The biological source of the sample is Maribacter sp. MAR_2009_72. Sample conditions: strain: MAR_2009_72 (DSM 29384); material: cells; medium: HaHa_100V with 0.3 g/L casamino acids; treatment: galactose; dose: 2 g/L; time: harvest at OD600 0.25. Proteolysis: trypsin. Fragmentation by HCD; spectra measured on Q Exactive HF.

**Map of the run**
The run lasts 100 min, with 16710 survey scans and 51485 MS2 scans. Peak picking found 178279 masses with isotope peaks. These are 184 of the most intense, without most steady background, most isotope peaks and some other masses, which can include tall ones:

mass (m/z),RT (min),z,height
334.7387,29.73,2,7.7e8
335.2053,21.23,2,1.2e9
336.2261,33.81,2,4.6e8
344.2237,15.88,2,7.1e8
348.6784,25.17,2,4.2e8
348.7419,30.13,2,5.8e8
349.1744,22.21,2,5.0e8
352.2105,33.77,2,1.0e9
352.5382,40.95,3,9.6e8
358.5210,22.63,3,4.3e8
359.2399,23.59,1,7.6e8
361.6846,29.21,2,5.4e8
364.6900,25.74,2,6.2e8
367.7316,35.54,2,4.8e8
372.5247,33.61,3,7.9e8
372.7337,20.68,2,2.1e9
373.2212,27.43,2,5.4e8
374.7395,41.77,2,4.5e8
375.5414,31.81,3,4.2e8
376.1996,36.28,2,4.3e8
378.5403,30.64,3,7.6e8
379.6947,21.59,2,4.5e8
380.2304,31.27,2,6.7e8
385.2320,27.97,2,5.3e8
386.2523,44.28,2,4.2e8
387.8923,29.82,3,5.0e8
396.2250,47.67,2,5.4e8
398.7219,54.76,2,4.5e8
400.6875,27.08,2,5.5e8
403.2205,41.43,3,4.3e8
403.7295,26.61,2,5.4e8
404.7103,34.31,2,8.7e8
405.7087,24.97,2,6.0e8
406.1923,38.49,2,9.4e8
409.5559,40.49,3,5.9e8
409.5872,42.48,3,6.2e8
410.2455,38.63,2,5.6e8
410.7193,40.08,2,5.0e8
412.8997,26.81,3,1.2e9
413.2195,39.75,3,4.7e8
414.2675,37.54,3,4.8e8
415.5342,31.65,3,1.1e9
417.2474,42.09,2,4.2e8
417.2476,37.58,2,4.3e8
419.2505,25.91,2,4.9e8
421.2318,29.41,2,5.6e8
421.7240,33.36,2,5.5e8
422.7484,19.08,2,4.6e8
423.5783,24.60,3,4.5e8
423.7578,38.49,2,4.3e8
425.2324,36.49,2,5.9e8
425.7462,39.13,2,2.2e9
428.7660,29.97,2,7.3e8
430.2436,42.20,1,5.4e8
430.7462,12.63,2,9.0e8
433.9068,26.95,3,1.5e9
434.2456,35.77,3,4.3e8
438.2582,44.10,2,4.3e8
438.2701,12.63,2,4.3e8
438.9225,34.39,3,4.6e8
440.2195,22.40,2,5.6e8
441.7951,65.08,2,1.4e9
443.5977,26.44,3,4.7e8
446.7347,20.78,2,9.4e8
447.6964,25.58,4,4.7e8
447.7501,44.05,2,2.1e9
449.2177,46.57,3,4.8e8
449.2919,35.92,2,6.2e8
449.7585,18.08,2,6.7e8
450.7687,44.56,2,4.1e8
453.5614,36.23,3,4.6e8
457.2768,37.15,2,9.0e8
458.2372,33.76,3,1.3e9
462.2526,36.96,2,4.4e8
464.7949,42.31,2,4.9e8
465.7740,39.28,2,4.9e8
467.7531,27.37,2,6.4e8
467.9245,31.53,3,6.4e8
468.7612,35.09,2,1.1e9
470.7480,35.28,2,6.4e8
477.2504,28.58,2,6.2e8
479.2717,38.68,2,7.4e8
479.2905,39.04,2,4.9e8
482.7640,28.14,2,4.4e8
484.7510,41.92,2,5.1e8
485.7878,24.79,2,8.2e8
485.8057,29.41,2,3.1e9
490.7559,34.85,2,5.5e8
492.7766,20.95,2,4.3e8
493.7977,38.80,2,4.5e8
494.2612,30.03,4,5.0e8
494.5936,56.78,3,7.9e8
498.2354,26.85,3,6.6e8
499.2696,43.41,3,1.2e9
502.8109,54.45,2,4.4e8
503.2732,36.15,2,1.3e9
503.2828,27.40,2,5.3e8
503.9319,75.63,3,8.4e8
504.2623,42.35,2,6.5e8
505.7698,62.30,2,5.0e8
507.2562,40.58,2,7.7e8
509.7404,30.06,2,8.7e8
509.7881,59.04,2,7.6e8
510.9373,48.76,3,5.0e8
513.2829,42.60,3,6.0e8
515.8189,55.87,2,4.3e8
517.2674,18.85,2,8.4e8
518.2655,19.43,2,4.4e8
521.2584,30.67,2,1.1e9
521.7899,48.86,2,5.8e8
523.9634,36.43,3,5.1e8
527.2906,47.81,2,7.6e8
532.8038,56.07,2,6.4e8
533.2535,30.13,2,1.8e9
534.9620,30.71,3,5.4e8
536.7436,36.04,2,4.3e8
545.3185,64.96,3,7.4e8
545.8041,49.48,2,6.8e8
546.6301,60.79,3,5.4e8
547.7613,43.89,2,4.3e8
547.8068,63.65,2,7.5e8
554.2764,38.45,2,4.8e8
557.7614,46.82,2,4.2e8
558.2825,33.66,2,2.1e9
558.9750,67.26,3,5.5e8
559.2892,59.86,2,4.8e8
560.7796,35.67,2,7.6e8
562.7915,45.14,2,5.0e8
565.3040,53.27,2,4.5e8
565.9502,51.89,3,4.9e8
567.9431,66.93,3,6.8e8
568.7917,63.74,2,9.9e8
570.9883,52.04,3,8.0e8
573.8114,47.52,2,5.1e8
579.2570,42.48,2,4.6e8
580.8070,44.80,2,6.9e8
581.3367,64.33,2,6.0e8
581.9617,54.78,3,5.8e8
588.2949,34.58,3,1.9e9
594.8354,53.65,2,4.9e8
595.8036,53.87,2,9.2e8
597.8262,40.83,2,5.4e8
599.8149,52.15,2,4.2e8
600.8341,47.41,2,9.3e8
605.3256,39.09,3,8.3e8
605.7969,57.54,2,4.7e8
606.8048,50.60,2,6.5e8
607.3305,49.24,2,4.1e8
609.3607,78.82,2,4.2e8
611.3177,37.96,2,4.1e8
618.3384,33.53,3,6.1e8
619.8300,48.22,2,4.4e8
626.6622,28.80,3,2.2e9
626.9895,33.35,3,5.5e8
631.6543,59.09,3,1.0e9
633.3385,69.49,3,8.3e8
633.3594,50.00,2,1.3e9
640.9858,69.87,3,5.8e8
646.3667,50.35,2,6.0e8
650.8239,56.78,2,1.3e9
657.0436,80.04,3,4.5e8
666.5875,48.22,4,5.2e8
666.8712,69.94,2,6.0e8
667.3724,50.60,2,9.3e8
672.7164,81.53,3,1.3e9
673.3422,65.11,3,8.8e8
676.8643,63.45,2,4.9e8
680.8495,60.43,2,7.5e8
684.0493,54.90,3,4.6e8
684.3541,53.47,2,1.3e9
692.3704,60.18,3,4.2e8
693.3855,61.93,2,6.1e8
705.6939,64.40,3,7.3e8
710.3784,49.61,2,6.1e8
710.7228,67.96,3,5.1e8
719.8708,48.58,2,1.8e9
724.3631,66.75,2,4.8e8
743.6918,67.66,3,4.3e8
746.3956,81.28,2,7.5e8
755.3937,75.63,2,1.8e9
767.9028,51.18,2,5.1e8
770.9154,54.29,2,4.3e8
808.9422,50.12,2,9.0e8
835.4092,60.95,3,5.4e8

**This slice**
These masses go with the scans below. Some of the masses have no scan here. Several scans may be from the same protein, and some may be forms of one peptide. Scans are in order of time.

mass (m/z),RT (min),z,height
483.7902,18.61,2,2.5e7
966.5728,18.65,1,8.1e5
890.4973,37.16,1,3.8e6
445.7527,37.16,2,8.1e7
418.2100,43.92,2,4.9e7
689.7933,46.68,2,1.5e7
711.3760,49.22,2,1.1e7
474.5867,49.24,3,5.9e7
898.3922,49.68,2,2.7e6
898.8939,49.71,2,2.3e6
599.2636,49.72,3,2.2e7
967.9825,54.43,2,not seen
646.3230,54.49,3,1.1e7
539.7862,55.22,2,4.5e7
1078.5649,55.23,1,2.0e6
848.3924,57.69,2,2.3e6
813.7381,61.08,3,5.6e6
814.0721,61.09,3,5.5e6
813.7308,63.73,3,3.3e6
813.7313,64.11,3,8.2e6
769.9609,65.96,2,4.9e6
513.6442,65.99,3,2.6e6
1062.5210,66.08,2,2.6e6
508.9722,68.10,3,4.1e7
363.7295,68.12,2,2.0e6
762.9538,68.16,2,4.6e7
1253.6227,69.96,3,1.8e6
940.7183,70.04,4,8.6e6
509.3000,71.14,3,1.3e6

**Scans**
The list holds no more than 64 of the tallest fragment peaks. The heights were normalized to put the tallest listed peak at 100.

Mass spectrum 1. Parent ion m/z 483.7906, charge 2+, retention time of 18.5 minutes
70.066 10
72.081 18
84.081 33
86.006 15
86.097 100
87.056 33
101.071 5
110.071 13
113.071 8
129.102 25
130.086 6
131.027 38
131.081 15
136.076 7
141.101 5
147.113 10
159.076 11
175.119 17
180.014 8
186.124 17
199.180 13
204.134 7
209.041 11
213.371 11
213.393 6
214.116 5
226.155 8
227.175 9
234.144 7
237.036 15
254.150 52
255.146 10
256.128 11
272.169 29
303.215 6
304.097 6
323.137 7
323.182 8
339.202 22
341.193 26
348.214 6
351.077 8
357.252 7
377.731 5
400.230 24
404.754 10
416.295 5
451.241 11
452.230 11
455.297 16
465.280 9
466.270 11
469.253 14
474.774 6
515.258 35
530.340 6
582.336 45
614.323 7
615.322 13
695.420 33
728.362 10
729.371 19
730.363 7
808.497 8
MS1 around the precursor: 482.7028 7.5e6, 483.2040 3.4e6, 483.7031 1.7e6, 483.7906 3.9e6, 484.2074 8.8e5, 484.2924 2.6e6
Fragment annotation:
mz,ion
147.113,y1
204.134,y2
341.193,y3
469.253,y4
582.336,y5
695.420,y6
348.214,y6++
808.497,y7
404.754,y7++
159.076,b2
129.102,y1-H2O
130.086,y1-NH3
186.124,y2-H2O
323.182,y3-H2O
451.241,y4-H2O
254.150,b3-H2O
131.081,a2
84.081,imm K-NH3
86.097,imm L/I
101.071,imm Q
110.071,imm H
Candidate peptides: {"GTLLIQHGK": 0.99}

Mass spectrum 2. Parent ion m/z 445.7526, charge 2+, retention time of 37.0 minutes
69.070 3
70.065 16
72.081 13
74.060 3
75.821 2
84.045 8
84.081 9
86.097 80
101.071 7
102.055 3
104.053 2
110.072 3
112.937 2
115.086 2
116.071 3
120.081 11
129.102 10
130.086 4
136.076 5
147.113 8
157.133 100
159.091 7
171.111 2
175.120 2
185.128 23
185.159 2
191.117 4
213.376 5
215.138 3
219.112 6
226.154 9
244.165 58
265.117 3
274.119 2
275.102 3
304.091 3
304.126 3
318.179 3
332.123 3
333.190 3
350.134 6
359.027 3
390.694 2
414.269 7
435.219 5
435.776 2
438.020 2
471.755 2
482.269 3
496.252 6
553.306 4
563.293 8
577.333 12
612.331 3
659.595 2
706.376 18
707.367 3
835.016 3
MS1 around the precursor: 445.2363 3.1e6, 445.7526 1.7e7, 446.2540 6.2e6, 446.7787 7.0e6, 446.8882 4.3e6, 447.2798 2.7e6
Fragment annotation:
mz,ion
147.113,y1
244.165,y2
414.269,y4
577.333,y5
706.376,y6
185.128,b2
129.102,y1-H2O
130.086,y1-NH3
226.154,y2-H2O
157.133,a2
171.111,int. GL
332.123,int. EYG-H2O
350.134,int. EYG
70.065,imm P
84.045,imm E-H2O
84.081,imm K-NH3
86.097,imm L/I
102.055,imm E
136.076,imm Y
Candidate peptides: {"AIEYGLPK": 0.99}

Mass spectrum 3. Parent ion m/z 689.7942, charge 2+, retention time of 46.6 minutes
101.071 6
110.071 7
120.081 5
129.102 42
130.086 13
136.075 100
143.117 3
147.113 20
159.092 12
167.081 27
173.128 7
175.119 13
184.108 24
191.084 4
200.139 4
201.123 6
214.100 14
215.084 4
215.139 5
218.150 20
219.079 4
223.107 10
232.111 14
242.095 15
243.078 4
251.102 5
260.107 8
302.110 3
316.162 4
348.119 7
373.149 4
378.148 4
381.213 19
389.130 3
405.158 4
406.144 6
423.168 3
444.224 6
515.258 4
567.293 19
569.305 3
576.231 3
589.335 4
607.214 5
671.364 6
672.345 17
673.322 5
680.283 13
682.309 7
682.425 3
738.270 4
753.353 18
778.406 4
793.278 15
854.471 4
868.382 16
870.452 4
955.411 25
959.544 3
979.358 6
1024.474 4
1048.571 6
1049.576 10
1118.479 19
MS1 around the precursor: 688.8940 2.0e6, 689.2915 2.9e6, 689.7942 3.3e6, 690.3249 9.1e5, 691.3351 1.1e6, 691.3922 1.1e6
Fragment annotation:
mz,ion
147.113,y1
218.150,y2
381.213,y3
567.293,y4
682.309,y5
753.353,y6
868.382,y7
955.411,y8
1118.479,y9
260.107,b2
423.168,b3
129.102,y1-H2O
130.086,y1-NH3
200.139,y2-H2O
201.123,y2-NH3
242.095,b2-H2O
243.078,b2-NH3
405.158,b3-H2O
406.144,b3-NH3
607.214,b5-H2O
793.278,b7-H2O
979.358,b8-H2O
101.071,a1
232.111,a2
680.283,p-H2O++
223.107,int. YS-CO
251.102,int. YS
302.110,int. DW
373.149,int. ADW
389.130,int. SDAD
136.075,imm Y
159.092,imm W
Candidate peptides: {"QMYSDADWYAK with an M+1 precursor": 0.99}

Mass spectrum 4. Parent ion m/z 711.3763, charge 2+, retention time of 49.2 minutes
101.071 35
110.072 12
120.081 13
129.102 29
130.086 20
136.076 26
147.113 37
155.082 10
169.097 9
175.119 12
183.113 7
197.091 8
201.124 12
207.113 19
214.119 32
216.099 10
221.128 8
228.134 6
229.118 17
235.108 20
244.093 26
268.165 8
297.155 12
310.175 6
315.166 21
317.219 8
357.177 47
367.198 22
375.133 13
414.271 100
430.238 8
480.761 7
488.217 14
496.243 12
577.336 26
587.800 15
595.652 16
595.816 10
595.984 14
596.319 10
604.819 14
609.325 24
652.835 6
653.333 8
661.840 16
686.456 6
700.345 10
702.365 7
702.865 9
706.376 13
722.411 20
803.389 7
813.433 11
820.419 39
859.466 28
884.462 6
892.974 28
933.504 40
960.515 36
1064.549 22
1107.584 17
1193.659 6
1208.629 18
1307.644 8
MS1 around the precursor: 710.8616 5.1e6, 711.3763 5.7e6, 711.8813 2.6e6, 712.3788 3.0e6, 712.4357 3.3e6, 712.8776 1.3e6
Fragment annotation:
mz,ion
147.113,y1
310.175,y2
367.198,y3
496.243,y4
609.325,y5
722.411,y6
859.466,y7
430.238,y7++
960.515,y8
480.761,y8++
1107.584,y9
1208.629,y10
604.819,y10++
661.840,y11++
214.119,b2
315.166,b3
700.345,b6
813.433,b7
129.102,y1-H2O
130.086,y1-NH3
595.816,y10-H2O++
652.835,y11-H2O++
653.333,y11-NH3++
197.091,b2-NH3
297.155,b3-H2O
702.365,p-H2O++
702.865,p-NH3++
216.099,int. NT
110.072,imm H
120.081,imm F
136.076,imm Y
596.319,y10-H2O++ isotope
Candidate peptides: {"VNTFTHILEGYK": 0.99}

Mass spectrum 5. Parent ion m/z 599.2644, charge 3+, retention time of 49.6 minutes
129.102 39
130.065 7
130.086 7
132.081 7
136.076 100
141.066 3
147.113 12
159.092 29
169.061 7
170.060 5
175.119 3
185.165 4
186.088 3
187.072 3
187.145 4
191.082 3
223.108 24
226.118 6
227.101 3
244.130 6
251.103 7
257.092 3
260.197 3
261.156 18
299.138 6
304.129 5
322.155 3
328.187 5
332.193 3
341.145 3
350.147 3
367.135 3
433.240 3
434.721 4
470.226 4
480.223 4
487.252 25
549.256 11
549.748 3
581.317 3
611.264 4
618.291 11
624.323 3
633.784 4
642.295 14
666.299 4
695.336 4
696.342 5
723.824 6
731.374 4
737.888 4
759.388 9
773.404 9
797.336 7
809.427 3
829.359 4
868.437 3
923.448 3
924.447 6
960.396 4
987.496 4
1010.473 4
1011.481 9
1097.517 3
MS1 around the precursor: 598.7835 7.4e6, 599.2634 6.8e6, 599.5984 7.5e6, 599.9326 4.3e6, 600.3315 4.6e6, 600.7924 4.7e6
Fragment annotation:
mz,ion
147.113,y1
261.156,y2
487.252,y4
244.130,y4++
618.291,y5
731.374,y6
868.437,y7
434.721,y7++
549.256,y9++
642.295,y10++
723.824,y11++
187.072,b2
129.102,y1-H2O
130.086,y1-NH3
470.226,y4-NH3
633.784,y10-NH3++
169.061,b2-H2O
227.101,int. PE
341.145,int. PEN
367.135,int. NDH
480.223,int. NDHI
136.076,imm Y
159.092,imm W
Candidate peptides: {"EGYYWNDHIMPENK": 0.99}

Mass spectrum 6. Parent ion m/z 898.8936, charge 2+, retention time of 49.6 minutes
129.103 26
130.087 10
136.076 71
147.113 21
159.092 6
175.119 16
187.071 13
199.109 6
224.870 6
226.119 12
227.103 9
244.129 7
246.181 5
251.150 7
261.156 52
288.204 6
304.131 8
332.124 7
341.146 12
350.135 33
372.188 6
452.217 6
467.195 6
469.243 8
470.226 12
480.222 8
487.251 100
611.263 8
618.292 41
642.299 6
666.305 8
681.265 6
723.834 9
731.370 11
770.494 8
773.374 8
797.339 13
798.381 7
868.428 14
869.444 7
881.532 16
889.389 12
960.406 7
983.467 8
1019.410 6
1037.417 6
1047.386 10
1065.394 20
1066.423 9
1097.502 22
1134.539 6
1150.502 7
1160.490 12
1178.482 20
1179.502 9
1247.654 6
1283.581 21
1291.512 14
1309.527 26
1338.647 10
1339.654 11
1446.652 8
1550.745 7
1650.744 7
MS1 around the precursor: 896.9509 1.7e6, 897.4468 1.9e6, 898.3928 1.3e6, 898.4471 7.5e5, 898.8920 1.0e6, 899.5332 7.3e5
Fragment annotation:
mz,ion
147.113,y1
261.156,y2
487.251,y4
618.292,y5
731.370,y6
868.428,y7
983.467,y8
1097.502,y9
1283.581,y10
642.299,y10++
1446.652,y11
723.834,y11++
187.071,b2
350.135,b3
1065.394,b8
1178.482,b9
1309.527,b10
129.103,y1-H2O
130.087,y1-NH3
244.129,y2-NH3
372.188,y3-H2O
469.243,y4-H2O
470.226,y4-NH3
332.124,b3-H2O
681.265,b5-H2O
1047.386,b8-H2O
1160.490,b9-H2O
1291.512,b10-H2O
1037.417,a8
1150.502,a9
889.389,p-H2O++
199.109,int. PE-CO
227.103,int. PE
251.150,int. HI
341.146,int. PEN
480.222,int. NDHI
136.076,imm Y
159.092,imm W
Candidate peptides: {"EGYYWNDHIMPENK with an M+1 precursor": 0.99}

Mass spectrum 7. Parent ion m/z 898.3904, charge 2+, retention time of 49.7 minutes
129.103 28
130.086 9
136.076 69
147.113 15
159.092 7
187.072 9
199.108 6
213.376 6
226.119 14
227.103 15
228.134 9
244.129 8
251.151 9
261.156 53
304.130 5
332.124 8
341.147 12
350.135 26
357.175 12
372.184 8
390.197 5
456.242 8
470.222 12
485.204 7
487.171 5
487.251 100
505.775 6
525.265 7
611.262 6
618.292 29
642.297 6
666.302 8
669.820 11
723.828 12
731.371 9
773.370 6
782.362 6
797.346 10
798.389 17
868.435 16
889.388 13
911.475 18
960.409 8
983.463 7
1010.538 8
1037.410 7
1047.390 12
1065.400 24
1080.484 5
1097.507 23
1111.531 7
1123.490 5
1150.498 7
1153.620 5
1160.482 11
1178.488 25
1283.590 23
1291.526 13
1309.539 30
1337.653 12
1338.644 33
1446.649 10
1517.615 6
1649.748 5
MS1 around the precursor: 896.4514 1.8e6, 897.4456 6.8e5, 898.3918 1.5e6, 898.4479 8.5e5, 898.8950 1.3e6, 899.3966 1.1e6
The same neutral mass as scan 5, at another charge and at about the same time. Recurring here: that scan's y1, y2, y4, y5, y6, y7, y10++ and y11++.
Fragment annotation:
mz,ion
147.113,y1
261.156,y2
390.197,y3
487.251,y4
618.292,y5
731.371,y6
868.435,y7
983.463,y8
1097.507,y9
1283.590,y10
642.297,y10++
1446.649,y11
723.828,y11++
187.072,b2
350.135,b3
1065.400,b8
1178.488,b9
1309.539,b10
129.103,y1-H2O
130.086,y1-NH3
244.129,y2-NH3
372.184,y3-H2O
470.222,y4-NH3
1080.484,y9-NH3
332.124,b3-H2O
1047.390,b8-H2O
1160.482,b9-H2O
1291.526,b10-H2O
1517.615,b12-H2O
1037.410,a8
1150.498,a9
889.388,p-H2O++
199.108,int. PE-CO
227.103,int. PE
251.151,int. HI
341.147,int. PEN
136.076,imm Y
159.092,imm W
Candidate peptides: {"EGYYWNDHIMPENK": 0.99}

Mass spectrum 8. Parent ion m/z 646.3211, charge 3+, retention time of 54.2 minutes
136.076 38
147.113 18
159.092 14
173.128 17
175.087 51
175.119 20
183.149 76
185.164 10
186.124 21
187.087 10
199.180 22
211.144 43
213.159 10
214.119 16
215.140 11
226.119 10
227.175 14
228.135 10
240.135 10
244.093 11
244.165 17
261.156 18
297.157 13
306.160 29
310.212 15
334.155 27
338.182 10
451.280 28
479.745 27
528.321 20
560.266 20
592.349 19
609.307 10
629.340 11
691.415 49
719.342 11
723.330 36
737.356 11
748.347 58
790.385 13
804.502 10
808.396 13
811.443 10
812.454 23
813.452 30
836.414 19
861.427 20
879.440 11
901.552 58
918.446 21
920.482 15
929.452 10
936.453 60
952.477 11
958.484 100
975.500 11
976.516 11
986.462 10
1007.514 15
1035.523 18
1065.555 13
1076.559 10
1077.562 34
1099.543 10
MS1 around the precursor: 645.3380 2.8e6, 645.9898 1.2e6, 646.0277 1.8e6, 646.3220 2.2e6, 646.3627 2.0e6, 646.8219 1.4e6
Fragment annotation:
mz,ion
147.113,y1
244.165,y2
560.266,y5
723.330,y6
836.414,y7
986.462,b9
1099.543,b10
214.119,y4-H2O++
737.356,b13-NH3++
136.076,imm Y
159.092,imm W
Candidate peptides: {"LKWGEEADGLIYDNSPK with an M+2 precursor": 0.90}

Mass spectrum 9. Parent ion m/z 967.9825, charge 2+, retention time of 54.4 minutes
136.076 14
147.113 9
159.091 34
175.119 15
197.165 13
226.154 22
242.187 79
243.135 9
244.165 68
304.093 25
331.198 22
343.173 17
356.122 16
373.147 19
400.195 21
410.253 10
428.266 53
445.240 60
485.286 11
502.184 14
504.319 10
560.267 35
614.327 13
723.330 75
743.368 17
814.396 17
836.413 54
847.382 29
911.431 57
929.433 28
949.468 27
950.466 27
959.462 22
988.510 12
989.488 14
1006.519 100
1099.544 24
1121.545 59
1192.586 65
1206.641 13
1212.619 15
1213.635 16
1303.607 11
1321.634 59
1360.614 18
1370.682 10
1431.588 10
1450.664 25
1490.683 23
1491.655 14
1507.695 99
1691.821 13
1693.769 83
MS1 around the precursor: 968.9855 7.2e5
Fragment annotation:
mz,ion
147.113,y1
244.165,y2
331.198,y3
445.240,y4
560.267,y5
723.330,y6
836.413,y7
1006.519,y9
1121.545,y10
1192.586,y11
1321.634,y12
1450.664,y13
1507.695,y14
1693.769,y15
847.382,y15++
911.431,y16++
242.187,b2
428.266,b3
485.286,b4
614.327,b5
743.368,b6
814.396,b7
929.433,b8
1099.544,b10
1212.619,b11
226.154,y2-H2O
988.510,y9-H2O
989.488,y9-NH3
1303.607,y12-H2O
1490.683,y14-NH3
410.253,b3-H2O
959.462,p-NH3++
373.147,int. WGE
136.076,imm Y
159.091,imm W
Candidate peptides: {"LKWGEEADGLIYDNSPK": 0.99}

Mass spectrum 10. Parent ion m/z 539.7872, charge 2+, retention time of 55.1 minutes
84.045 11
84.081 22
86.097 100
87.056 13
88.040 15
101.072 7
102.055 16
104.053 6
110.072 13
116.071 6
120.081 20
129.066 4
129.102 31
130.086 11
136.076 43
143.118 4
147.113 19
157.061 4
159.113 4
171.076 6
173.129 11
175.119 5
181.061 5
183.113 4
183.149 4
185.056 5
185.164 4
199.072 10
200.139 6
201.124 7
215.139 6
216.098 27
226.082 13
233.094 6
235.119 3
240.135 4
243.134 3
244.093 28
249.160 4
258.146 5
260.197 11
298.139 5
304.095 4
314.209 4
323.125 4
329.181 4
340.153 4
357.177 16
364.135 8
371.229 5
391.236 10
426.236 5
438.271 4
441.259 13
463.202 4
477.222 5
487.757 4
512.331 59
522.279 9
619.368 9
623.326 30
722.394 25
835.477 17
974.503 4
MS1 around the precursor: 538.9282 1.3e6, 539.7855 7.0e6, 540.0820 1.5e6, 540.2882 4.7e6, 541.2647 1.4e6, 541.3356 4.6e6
Fragment annotation:
mz,ion
147.113,y1
260.197,y2
391.236,y3
522.279,y4
623.326,y5
722.394,y6
835.477,y7
244.093,b2
357.177,b3
129.102,y1-H2O
130.086,y1-NH3
226.082,b2-H2O
340.153,b3-NH3
87.056,a1
216.098,a2
329.181,a3
173.129,int. VT-CO
183.113,int. VT-H2O
201.124,int. VT
215.139,int. EL-CO
233.094,int. TM
243.134,int. EL
314.209,int. LVT
364.135,int. TMM
463.202,int. VTMM
477.222,int. TMML
84.045,imm E-H2O
84.081,imm K-NH3
86.097,imm L/I
102.055,imm E
104.053,imm M
Candidate peptides: {"NELVTMMLK": 0.99}

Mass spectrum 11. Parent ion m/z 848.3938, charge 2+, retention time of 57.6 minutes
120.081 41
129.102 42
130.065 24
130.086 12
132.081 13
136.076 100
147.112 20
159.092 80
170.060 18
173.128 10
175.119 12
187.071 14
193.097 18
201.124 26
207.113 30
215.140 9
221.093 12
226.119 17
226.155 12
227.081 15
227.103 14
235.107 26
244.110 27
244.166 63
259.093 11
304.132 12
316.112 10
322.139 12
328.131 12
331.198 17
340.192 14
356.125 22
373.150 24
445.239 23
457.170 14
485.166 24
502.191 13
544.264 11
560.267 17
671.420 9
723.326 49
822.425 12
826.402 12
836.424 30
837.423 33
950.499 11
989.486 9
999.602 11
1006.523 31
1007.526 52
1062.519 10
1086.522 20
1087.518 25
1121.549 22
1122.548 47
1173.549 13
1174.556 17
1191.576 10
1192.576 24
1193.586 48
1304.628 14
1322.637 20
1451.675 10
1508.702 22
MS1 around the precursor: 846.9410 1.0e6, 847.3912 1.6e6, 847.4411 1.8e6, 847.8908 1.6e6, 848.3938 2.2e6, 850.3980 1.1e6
Fragment annotation:
mz,ion
147.112,y1
244.166,y2
331.198,y3
445.239,y4
560.267,y5
723.326,y6
836.424,y7
1006.523,y9
1121.549,y10
1192.576,y11
244.110,b2
373.150,b3
502.191,b4
129.102,y1-H2O
130.086,y1-NH3
226.155,y2-H2O
989.486,y9-NH3
1174.556,y11-H2O
316.112,int. GEE
136.076,imm Y
159.092,imm W
837.423,y7 isotope
1007.526,y9 isotope
1122.548,y10 isotope
1193.586,y11 isotope
Candidate peptides: {"WGEEADGLIYDNSPK with an M+2 precursor": 0.99}

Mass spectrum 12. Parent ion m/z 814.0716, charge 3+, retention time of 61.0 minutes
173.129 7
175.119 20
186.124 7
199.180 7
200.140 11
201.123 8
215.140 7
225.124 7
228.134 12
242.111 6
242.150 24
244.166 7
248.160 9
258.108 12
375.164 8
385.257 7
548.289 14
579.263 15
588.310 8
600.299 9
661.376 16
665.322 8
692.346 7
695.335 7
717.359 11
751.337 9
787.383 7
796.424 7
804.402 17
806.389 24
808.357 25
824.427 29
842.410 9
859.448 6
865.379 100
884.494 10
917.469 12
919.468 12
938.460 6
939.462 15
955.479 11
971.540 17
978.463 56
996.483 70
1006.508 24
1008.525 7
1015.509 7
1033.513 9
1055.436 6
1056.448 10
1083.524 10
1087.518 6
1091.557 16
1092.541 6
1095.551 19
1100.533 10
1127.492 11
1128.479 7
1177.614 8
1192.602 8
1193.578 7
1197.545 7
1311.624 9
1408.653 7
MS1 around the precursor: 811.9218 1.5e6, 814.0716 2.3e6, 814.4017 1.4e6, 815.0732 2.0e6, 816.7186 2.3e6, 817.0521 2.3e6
Fragment annotation:
mz,ion
175.119,y1
751.337,y6
808.357,y7
865.379,y8
978.463,y9
1091.557,y10
1192.602,y11
600.299,b6
842.410,b9
955.479,b10
938.460,b10-NH3
665.322,b13-H2O++
228.134,int. LGG
939.462,b10-NH3 isotope
Candidate peptides: {"ADKIGDANGIQYTILGGGNEFER with an M+2 precursor": 0.98}

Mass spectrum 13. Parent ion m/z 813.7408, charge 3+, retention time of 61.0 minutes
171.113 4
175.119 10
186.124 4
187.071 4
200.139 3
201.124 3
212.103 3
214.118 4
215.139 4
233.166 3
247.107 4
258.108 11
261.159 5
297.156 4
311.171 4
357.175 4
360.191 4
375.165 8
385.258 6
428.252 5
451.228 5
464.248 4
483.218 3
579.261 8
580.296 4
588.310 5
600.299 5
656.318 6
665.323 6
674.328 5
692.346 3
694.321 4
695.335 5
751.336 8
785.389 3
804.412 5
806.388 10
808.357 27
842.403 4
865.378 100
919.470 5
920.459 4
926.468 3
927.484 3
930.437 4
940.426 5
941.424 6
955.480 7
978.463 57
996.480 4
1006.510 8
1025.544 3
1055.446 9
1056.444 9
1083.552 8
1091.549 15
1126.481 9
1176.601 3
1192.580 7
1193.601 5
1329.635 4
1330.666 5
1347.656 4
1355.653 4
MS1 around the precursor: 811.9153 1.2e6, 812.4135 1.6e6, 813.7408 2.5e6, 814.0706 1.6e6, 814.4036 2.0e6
Fragment annotation:
mz,ion
175.119,y1
451.228,y3
694.321,y5
751.336,y6
808.357,y7
865.378,y8
978.463,y9
1091.549,y10
1192.580,y11
1355.653,y12
187.071,b2
428.252,b4
600.299,b6
785.389,b8
842.403,b9
955.480,b10
1083.552,b11
1347.656,b13
674.328,b13++
297.156,b3-H2O
1329.635,b13-H2O
665.323,b13-H2O++
927.484,a10
171.113,int. IG
215.139,int. TI
357.175,int. IGDA
Candidate peptides: {"ADKIGDANGIQYTILGGGNEFER with an M+1 precursor": 0.99}

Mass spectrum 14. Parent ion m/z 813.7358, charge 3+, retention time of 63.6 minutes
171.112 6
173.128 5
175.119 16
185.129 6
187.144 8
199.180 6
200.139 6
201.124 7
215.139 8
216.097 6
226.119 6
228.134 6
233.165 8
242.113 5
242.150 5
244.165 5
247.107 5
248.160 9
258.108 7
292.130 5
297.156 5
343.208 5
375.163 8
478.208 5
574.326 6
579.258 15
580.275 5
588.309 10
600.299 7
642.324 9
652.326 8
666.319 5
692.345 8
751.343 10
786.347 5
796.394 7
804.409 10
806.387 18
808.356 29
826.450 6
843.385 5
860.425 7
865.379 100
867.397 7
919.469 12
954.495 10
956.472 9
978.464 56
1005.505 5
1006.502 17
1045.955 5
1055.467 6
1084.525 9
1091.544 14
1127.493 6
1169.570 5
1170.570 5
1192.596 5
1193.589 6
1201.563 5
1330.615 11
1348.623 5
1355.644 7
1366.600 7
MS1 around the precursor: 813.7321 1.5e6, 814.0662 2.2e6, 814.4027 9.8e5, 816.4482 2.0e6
Fragment annotation:
mz,ion
175.119,y1
226.119,y3++
580.275,y4
751.343,y6
808.356,y7
865.379,y8
978.464,y9
1091.544,y10
1192.596,y11
1355.644,y12
600.299,b6
843.385,b9
956.472,b10
1084.525,b11
1348.623,b13
297.156,b3-H2O
1330.615,b13-H2O
666.319,b13-NH3++
171.112,int. IG
187.144,int. TI-CO
215.139,int. TI
228.134,int. LGG
242.150,int. IQ
292.130,int. QY
1193.589,y11 isotope
Candidate peptides: {"ADKIGDAN[+0.9840]GIQYTILGGGNEFER": 0.95}

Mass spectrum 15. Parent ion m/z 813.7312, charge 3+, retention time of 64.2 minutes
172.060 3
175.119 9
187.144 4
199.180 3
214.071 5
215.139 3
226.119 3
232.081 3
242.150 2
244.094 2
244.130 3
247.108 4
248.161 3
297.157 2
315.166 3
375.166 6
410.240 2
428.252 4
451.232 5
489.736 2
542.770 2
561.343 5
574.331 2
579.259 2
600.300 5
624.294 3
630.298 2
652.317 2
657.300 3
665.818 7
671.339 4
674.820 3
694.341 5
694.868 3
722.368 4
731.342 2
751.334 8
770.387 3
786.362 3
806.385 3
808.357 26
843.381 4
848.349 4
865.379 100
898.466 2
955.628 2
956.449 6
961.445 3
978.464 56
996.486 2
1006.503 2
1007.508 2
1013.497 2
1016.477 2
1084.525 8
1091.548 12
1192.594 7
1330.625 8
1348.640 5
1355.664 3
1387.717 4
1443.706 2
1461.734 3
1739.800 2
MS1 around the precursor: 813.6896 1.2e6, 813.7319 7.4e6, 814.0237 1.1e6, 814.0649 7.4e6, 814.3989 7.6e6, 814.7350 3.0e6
Same precursor as scan 14. The peaks in common include that scan's y3++, y6, y7, y8, y9, y10, y11 and y12.
Fragment annotation:
mz,ion
175.119,y1
451.232,y3
226.119,y3++
751.334,y6
808.357,y7
865.379,y8
978.464,y9
489.736,y9++
1091.548,y10
1192.594,y11
1355.664,y12
315.166,b3
428.252,b4
600.300,b6
671.339,b7
786.362,b8
843.381,b9
1084.525,b11
542.770,b11++
624.294,b12++
1348.640,b13
674.820,b13++
1461.734,b14
848.349,y8-NH3
961.445,y9-NH3
297.157,b3-H2O
410.240,b4-H2O
1330.625,b13-H2O
665.818,b13-H2O++
1443.706,b14-H2O
722.368,b14-H2O++
187.144,int. TI-CO
215.139,int. TI
242.150,int. IQ
244.094,int. NE
244.130,int. DK
Candidate peptides: {"ADKIGDAN[+0.9840]GIQYTILGGGNEFER": 0.99}

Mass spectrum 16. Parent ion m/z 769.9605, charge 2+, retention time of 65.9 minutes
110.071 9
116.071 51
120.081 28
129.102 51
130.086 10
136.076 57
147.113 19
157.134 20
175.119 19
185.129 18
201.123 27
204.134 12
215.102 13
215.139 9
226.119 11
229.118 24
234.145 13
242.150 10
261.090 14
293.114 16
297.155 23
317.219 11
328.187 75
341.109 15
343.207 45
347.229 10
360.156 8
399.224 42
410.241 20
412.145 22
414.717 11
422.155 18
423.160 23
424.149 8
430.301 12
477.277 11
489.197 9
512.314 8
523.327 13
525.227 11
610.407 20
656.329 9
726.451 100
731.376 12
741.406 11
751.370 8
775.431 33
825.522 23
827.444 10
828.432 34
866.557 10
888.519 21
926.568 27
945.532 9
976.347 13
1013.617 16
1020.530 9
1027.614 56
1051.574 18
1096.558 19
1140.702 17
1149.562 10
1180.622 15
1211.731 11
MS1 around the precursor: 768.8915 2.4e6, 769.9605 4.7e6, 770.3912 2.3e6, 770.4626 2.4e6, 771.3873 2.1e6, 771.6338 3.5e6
Fragment annotation:
mz,ion
147.113,y1
204.134,y2
317.219,y3
430.301,y4
726.451,y7
825.522,y8
926.568,y9
1027.614,y10
1140.702,y11
1211.731,y12
185.129,b2
328.187,b3
399.224,b4
512.314,b5
129.102,y1-H2O
130.086,y1-NH3
157.134,a2
297.155,int. PAQ
410.241,int. PAQI
523.327,int. PAQIL
Candidate peptides: {"ALE[+14.0157]ALTTVPAQILGK": 0.90}

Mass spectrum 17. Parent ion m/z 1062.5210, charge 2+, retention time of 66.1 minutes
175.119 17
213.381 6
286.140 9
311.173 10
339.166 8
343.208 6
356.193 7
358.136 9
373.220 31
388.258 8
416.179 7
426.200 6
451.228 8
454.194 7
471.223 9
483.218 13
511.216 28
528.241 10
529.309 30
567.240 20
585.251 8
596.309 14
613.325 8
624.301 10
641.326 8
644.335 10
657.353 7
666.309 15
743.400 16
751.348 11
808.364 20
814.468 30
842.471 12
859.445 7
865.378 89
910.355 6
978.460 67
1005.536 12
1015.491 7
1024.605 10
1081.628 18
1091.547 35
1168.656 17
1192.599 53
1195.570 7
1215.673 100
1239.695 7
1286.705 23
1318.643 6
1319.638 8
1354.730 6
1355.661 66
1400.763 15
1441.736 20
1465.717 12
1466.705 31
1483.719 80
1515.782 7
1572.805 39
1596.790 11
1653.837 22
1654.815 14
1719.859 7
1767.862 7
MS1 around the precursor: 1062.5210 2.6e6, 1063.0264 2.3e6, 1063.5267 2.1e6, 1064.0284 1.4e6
Against scan 15, this peptide measures about 315.14 Da lighter. Shared peaks include that scan's y3, y6, y7, y8, y9, y10, y11 and y12. Shifted by that mass: scan 15's b8 to 471.223 (b5 here), b9 to 528.241 (b6 here).
Fragment annotation:
mz,ion
175.119,y1
451.228,y3
751.348,y6
808.364,y7
865.378,y8
978.460,y9
1091.547,y10
1192.599,y11
1355.661,y12
1483.719,y13
1596.790,y14
1653.837,y15
1767.862,y16
286.140,b3
471.223,b5
528.241,b6
641.326,b7
1465.717,y13-H2O
1466.705,y13-NH3
339.166,b4-H2O
454.194,b5-NH3
511.216,b6-NH3
624.301,b7-NH3
1015.491,b10-H2O
356.193,int. ANGI
358.136,int. GDAN
Candidate peptides: {"IGDANGIQYTILGGGNEFER": 0.99}

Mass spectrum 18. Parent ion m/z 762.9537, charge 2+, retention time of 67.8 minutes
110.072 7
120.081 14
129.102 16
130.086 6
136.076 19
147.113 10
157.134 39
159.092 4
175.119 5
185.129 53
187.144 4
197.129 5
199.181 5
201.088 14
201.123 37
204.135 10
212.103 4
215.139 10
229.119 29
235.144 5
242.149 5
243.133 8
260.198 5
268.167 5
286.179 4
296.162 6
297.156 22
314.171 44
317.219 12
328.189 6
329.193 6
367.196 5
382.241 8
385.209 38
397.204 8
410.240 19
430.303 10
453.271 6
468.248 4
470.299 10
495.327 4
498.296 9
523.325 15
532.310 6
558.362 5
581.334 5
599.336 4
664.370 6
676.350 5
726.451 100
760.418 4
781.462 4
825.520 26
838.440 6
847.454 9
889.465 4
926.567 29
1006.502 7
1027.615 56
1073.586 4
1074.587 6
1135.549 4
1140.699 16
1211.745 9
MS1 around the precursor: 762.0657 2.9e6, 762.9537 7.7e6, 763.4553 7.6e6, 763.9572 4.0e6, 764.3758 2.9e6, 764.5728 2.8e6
Compared with scan 16, this peptide measures about 14.01 Da lighter. Shared peaks include that scan's y3, y4, y7, y8, y9, y10, y11 and y12. Moved by the same mass: that scan's b3 to 314.171, b4 to 385.209, b5 to 498.296.
Fragment annotation:
mz,ion
147.113,y1
204.135,y2
317.219,y3
430.303,y4
558.362,y5
726.451,y7
825.520,y8
926.567,y9
1027.615,y10
1140.699,y11
1211.745,y12
185.129,b2
314.171,b3
385.209,b4
498.296,b5
599.336,b6
129.102,y1-H2O
130.086,y1-NH3
296.162,b3-H2O
367.196,b4-H2O
581.334,b6-H2O
157.134,a2
286.179,a3
470.299,a5
187.144,int. LT-CO
197.129,int. VP
201.088,int. EA
201.123,int. TV
215.139,int. LT
242.149,int. QI
243.133,int. LE
268.167,int. VPA
297.156,int. PAQ
410.240,int. PAQI
523.325,int. PAQIL
Candidate peptides: {"ALEALTTVPAQILGK": 0.99}

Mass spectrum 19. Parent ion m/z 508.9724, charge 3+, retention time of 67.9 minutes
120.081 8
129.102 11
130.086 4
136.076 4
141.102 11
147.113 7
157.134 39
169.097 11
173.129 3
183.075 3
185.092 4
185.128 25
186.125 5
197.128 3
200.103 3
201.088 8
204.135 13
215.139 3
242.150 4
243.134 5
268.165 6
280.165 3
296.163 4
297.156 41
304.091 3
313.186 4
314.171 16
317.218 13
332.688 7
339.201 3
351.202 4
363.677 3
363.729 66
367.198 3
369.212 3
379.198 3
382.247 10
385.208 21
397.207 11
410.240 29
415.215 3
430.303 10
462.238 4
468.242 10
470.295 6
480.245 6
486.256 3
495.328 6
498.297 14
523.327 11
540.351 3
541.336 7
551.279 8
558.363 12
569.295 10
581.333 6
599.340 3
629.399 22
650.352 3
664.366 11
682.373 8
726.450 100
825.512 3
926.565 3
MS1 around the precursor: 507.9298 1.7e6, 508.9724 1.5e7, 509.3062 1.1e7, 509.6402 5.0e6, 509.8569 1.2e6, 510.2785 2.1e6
The same neutral mass as scan 18, in a different charge state and at about the same time. Shared peaks include that scan's y1, y2, y3, y4, y5, y7, y8 and y9.
Fragment annotation:
mz,ion
147.113,y1
204.135,y2
317.218,y3
430.303,y4
558.363,y5
629.399,y6
726.450,y7
363.729,y7++
825.512,y8
926.565,y9
185.128,b2
314.171,b3
385.208,b4
498.297,b5
599.340,b6
129.102,y1-H2O
130.086,y1-NH3
186.125,y2-H2O
541.336,y5-NH3
296.163,b3-H2O
367.198,b4-H2O
581.333,b6-H2O
682.373,b7-H2O
157.134,a2
470.295,a5
141.102,int. PA-CO
169.097,int. PA
183.075,int. EA-H2O
197.128,int. VP
200.103,int. AQ
201.088,int. EA
215.139,int. LT
242.150,int. QI
243.134,int. LE
268.165,int. VPA
297.156,int. PAQ
313.186,int. AQI
369.212,int. TVPA
410.240,int. PAQI
523.327,int. PAQIL
Candidate peptides: {"ALEALTTVPAQILGK": 0.99}

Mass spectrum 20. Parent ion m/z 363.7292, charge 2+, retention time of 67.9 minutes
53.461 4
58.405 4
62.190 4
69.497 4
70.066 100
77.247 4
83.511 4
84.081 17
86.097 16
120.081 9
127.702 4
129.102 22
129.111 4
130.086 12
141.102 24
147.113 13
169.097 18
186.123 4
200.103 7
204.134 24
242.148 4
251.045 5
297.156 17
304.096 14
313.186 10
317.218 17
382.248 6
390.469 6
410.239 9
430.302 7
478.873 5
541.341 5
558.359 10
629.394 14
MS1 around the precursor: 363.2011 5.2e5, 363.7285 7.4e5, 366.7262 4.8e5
Compared with scan 18, the neutral mass is about 798.45 Da lighter. The two peak together, so the shorter may have broken off the longer in the ion source. Recurring here: scan 18's y1, y2, y3, y4 and y5.
Fragment annotation:
mz,ion
147.113,y1
204.134,y2
317.218,y3
430.302,y4
558.359,y5
629.394,y6
169.097,b2
297.156,b3
410.239,b4
129.102,y1-H2O
130.086,y1-NH3
186.123,y2-H2O
141.102,a2
200.103,int. AQ
242.148,int. QI
313.186,int. AQI
70.066,imm P
84.081,imm K-NH3
86.097,imm L/I
Candidate peptides: {"PAQILGK": 0.99}

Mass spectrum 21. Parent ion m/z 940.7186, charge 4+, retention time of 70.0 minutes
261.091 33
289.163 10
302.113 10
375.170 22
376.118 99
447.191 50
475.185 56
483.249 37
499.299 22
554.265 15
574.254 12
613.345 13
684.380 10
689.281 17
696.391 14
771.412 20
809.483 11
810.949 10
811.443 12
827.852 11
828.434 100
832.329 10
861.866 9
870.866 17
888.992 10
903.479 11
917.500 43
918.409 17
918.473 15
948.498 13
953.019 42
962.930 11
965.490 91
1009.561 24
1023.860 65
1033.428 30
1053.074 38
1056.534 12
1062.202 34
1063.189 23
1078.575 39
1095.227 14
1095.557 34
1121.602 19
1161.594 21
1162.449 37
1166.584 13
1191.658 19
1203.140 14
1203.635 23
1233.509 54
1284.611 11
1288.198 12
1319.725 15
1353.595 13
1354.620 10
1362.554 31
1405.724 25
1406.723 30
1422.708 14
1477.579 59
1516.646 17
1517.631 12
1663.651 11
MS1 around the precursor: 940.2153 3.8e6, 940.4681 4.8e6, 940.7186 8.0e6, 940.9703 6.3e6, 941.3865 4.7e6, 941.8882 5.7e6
Fragment annotation:
mz,ion
289.163,y3
499.299,y5
613.345,y6
684.380,y7
771.412,y8
828.434,y9
965.490,y10
483.249,y10++
1078.575,y11
1191.658,y12
1319.725,y13
810.949,y16++
888.992,y18++
917.500,y19++
953.019,y20++
1009.561,y21++
1053.074,y22++
1121.602,y23++
1203.140,y24++
1288.198,y26++
948.498,y28+++
1023.860,y30+++
1062.202,y31+++
1095.227,y32+++
1166.584,y34+++
261.091,b2
376.118,b3
475.185,b4
574.254,b5
689.281,b6
1353.595,b12
1516.646,b13
870.866,b15++
962.930,b17++
861.866,b15-H2O++
918.409,b16-H2O++
447.191,a4
811.443,y16++ isotope
1095.557,y32+++ isotope
1203.635,y24++ isotope
Candidate peptides: {"MEDVVDPEHMGIYHSLAGGVTSLQLLHGSANPIGGR with an M+2 precursor": 0.70, "MEDVVDPEHMGIYHSLAGGVTSIQLLHGSANPIGGR with an M+2 precursor": 0.30}

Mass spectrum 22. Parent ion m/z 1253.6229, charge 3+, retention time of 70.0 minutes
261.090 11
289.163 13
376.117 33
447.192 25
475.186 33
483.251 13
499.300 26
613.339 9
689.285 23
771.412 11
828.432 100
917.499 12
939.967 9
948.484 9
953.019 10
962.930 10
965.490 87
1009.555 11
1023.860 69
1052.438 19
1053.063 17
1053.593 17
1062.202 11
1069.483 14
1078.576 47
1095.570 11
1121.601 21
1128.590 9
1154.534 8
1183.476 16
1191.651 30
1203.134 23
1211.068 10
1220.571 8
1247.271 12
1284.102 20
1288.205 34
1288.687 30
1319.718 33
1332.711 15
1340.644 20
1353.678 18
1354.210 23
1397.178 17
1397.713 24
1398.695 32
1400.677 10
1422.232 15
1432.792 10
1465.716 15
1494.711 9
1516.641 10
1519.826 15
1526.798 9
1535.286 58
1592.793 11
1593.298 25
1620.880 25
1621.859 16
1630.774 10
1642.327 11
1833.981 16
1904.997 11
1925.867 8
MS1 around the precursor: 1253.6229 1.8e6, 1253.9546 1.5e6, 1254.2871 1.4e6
Fragment annotation:
mz,ion
289.163,y3
499.300,y5
613.339,y6
771.412,y8
828.432,y9
965.490,y10
483.251,y10++
1078.576,y11
1191.651,y12
1319.718,y13
1432.792,y14
1519.826,y15
1620.880,y16
1833.981,y19
917.499,y19++
1904.997,y20
953.019,y20++
1009.555,y21++
1053.063,y22++
1121.601,y23++
1203.134,y24++
1288.205,y26++
1422.232,y28++
1535.286,y30++
1592.793,y31++
1642.327,y32++
261.090,b2
376.117,b3
475.186,b4
689.285,b6
1052.438,b9
1183.476,b10
1516.641,b13
962.930,b17++
1069.483,b20++
1284.102,b24++
1340.644,b25++
1397.178,b26++
1465.716,b27++
1526.798,y30-NH3++
1154.534,b22-H2O++
1211.068,b23-H2O++
447.192,a4
1247.271,p-H2O+++
1593.298,y31++ isotope
Candidate peptides: {"MEDVVDPEHMGIYHSLAGGVTSLQLLHGSANPIGGR with an M+1 precursor": 0.70, "MEDVVDPEHMGIYHSLAGGVTSIQLLHGSANPIGGR with an M+1 precursor": 0.30}

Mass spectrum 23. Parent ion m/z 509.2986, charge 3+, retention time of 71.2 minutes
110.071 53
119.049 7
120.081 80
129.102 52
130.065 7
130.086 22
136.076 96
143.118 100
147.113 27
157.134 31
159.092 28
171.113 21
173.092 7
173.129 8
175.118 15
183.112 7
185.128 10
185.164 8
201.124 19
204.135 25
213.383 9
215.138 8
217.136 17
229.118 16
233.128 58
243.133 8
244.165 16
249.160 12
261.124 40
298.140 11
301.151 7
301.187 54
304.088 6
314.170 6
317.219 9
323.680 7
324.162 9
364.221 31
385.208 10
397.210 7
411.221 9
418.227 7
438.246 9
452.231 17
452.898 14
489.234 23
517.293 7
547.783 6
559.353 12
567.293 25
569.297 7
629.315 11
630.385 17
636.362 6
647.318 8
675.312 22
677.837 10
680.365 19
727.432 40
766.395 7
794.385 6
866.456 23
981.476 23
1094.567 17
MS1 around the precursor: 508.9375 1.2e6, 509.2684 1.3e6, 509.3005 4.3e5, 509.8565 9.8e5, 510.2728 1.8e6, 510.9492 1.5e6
Fragment annotation:
mz,ion
147.113,y1
204.135,y2
317.219,y3
630.385,y6
727.432,y7
364.221,y7++
185.128,b2
314.170,b3
385.208,b4
129.102,y1-H2O
130.086,y1-NH3
157.134,a2
Candidate peptides: {"ALEALTTVPAEILGK": 0.99}
Likely co-fragmented peptide: GIPYLDWIEHPGK/3 at m/z 508.93, with b2 171.113, y3 301.187, y4 438.246, y5 567.293, y7 866.456, y8 981.476, y9 1094.567

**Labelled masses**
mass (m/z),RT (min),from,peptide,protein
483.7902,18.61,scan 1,GTLLIQHGK,a variant or close relative of Amidohydrolase (A0A223V0Q2)
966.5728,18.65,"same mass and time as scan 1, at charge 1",GTLLIQHGK,a variant or close relative of Amidohydrolase (A0A223V0Q2)
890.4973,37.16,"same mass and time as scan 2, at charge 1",AIEYGLPK,Amidohydrolase (A0A223V0Q2)
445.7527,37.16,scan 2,AIEYGLPK,Amidohydrolase (A0A223V0Q2)
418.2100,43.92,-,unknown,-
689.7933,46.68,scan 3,QMYSDADWYAK with an M+1 precursor,Amidohydrolase (A0A223V0Q2)
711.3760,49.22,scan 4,VNTFTHILEGYK,Amidohydrolase (A0A223V0Q2)
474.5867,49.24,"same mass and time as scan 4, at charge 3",VNTFTHILEGYK,Amidohydrolase (A0A223V0Q2)
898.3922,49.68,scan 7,EGYYWNDHIMPENK,a variant or close relative of Amidohydrolase (A0A223V0Q2)
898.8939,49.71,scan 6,EGYYWNDHIMPENK with an M+1 precursor,a variant or close relative of Amidohydrolase (A0A223V0Q2)
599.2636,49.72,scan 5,EGYYWNDHIMPENK,a variant or close relative of Amidohydrolase (A0A223V0Q2)
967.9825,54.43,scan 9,LKWGEEADGLIYDNSPK,Amidohydrolase (A0A223V0Q2)
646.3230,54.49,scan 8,LKWGEEADGLIYDNSPK with an M+2 precursor,Amidohydrolase (A0A223V0Q2)
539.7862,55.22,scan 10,NELVTMMLK,a variant or close relative of Amidohydrolase (A0A223V0Q2)
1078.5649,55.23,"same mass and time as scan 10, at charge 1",NELVTMMLK,a variant or close relative of Amidohydrolase (A0A223V0Q2)
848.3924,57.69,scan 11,WGEEADGLIYDNSPK with an M+2 precursor,Amidohydrolase (A0A223V0Q2)
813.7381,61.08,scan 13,ADKIGDANGIQYTILGGGNEFER with an M+1 precursor,Amidohydrolase (A0A223V0Q2)
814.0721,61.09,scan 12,ADKIGDANGIQYTILGGGNEFER with an M+2 precursor,Amidohydrolase (A0A223V0Q2)
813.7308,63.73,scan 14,ADKIGDAN[+0.9840]GIQYTILGGGNEFER,Amidohydrolase (A0A223V0Q2)
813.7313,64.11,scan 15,ADKIGDAN[+0.9840]GIQYTILGGGNEFER,Amidohydrolase (A0A223V0Q2)
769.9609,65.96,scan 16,ALE[+14.0157]ALTTVPAQILGK,Amidohydrolase (A0A223V0Q2)
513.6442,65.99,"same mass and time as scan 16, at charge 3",ALE[+14.0157]ALTTVPAQILGK,Amidohydrolase (A0A223V0Q2)
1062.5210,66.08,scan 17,IGDANGIQYTILGGGNEFER,Amidohydrolase (A0A223V0Q2)
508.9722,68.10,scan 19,ALEALTTVPAQILGK,Amidohydrolase (A0A223V0Q2)
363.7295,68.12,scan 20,PAQILGK,Amidohydrolase (A0A223V0Q2)
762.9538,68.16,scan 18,ALEALTTVPAQILGK,Amidohydrolase (A0A223V0Q2)
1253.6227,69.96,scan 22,MEDVVDPEHMGIYHSLAGGVTSLQLLHGSANPIGGR with an M+1 precursor (I or L uncertain),Amidohydrolase (A0A223V0Q2)
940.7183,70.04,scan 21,MEDVVDPEHMGIYHSLAGGVTSLQLLHGSANPIGGR with an M+2 precursor (I or L uncertain),Amidohydrolase (A0A223V0Q2)
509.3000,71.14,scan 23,ALEALTTVPAEILGK,Amidohydrolase (A0A223V0Q2) (or a close relative)

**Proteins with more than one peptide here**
- Scans 1, 2, 3, 4, 5, 6, 7, 8, 9, 10, 11, 12, 13, 14, 15, 16, 17, 18, 19, 20, 21, 22 and 23: 14 peptides of Amidohydrolase (CJ263_00945, A0A223V0Q2, Maribacter cobaltidurans) or of its close relatives.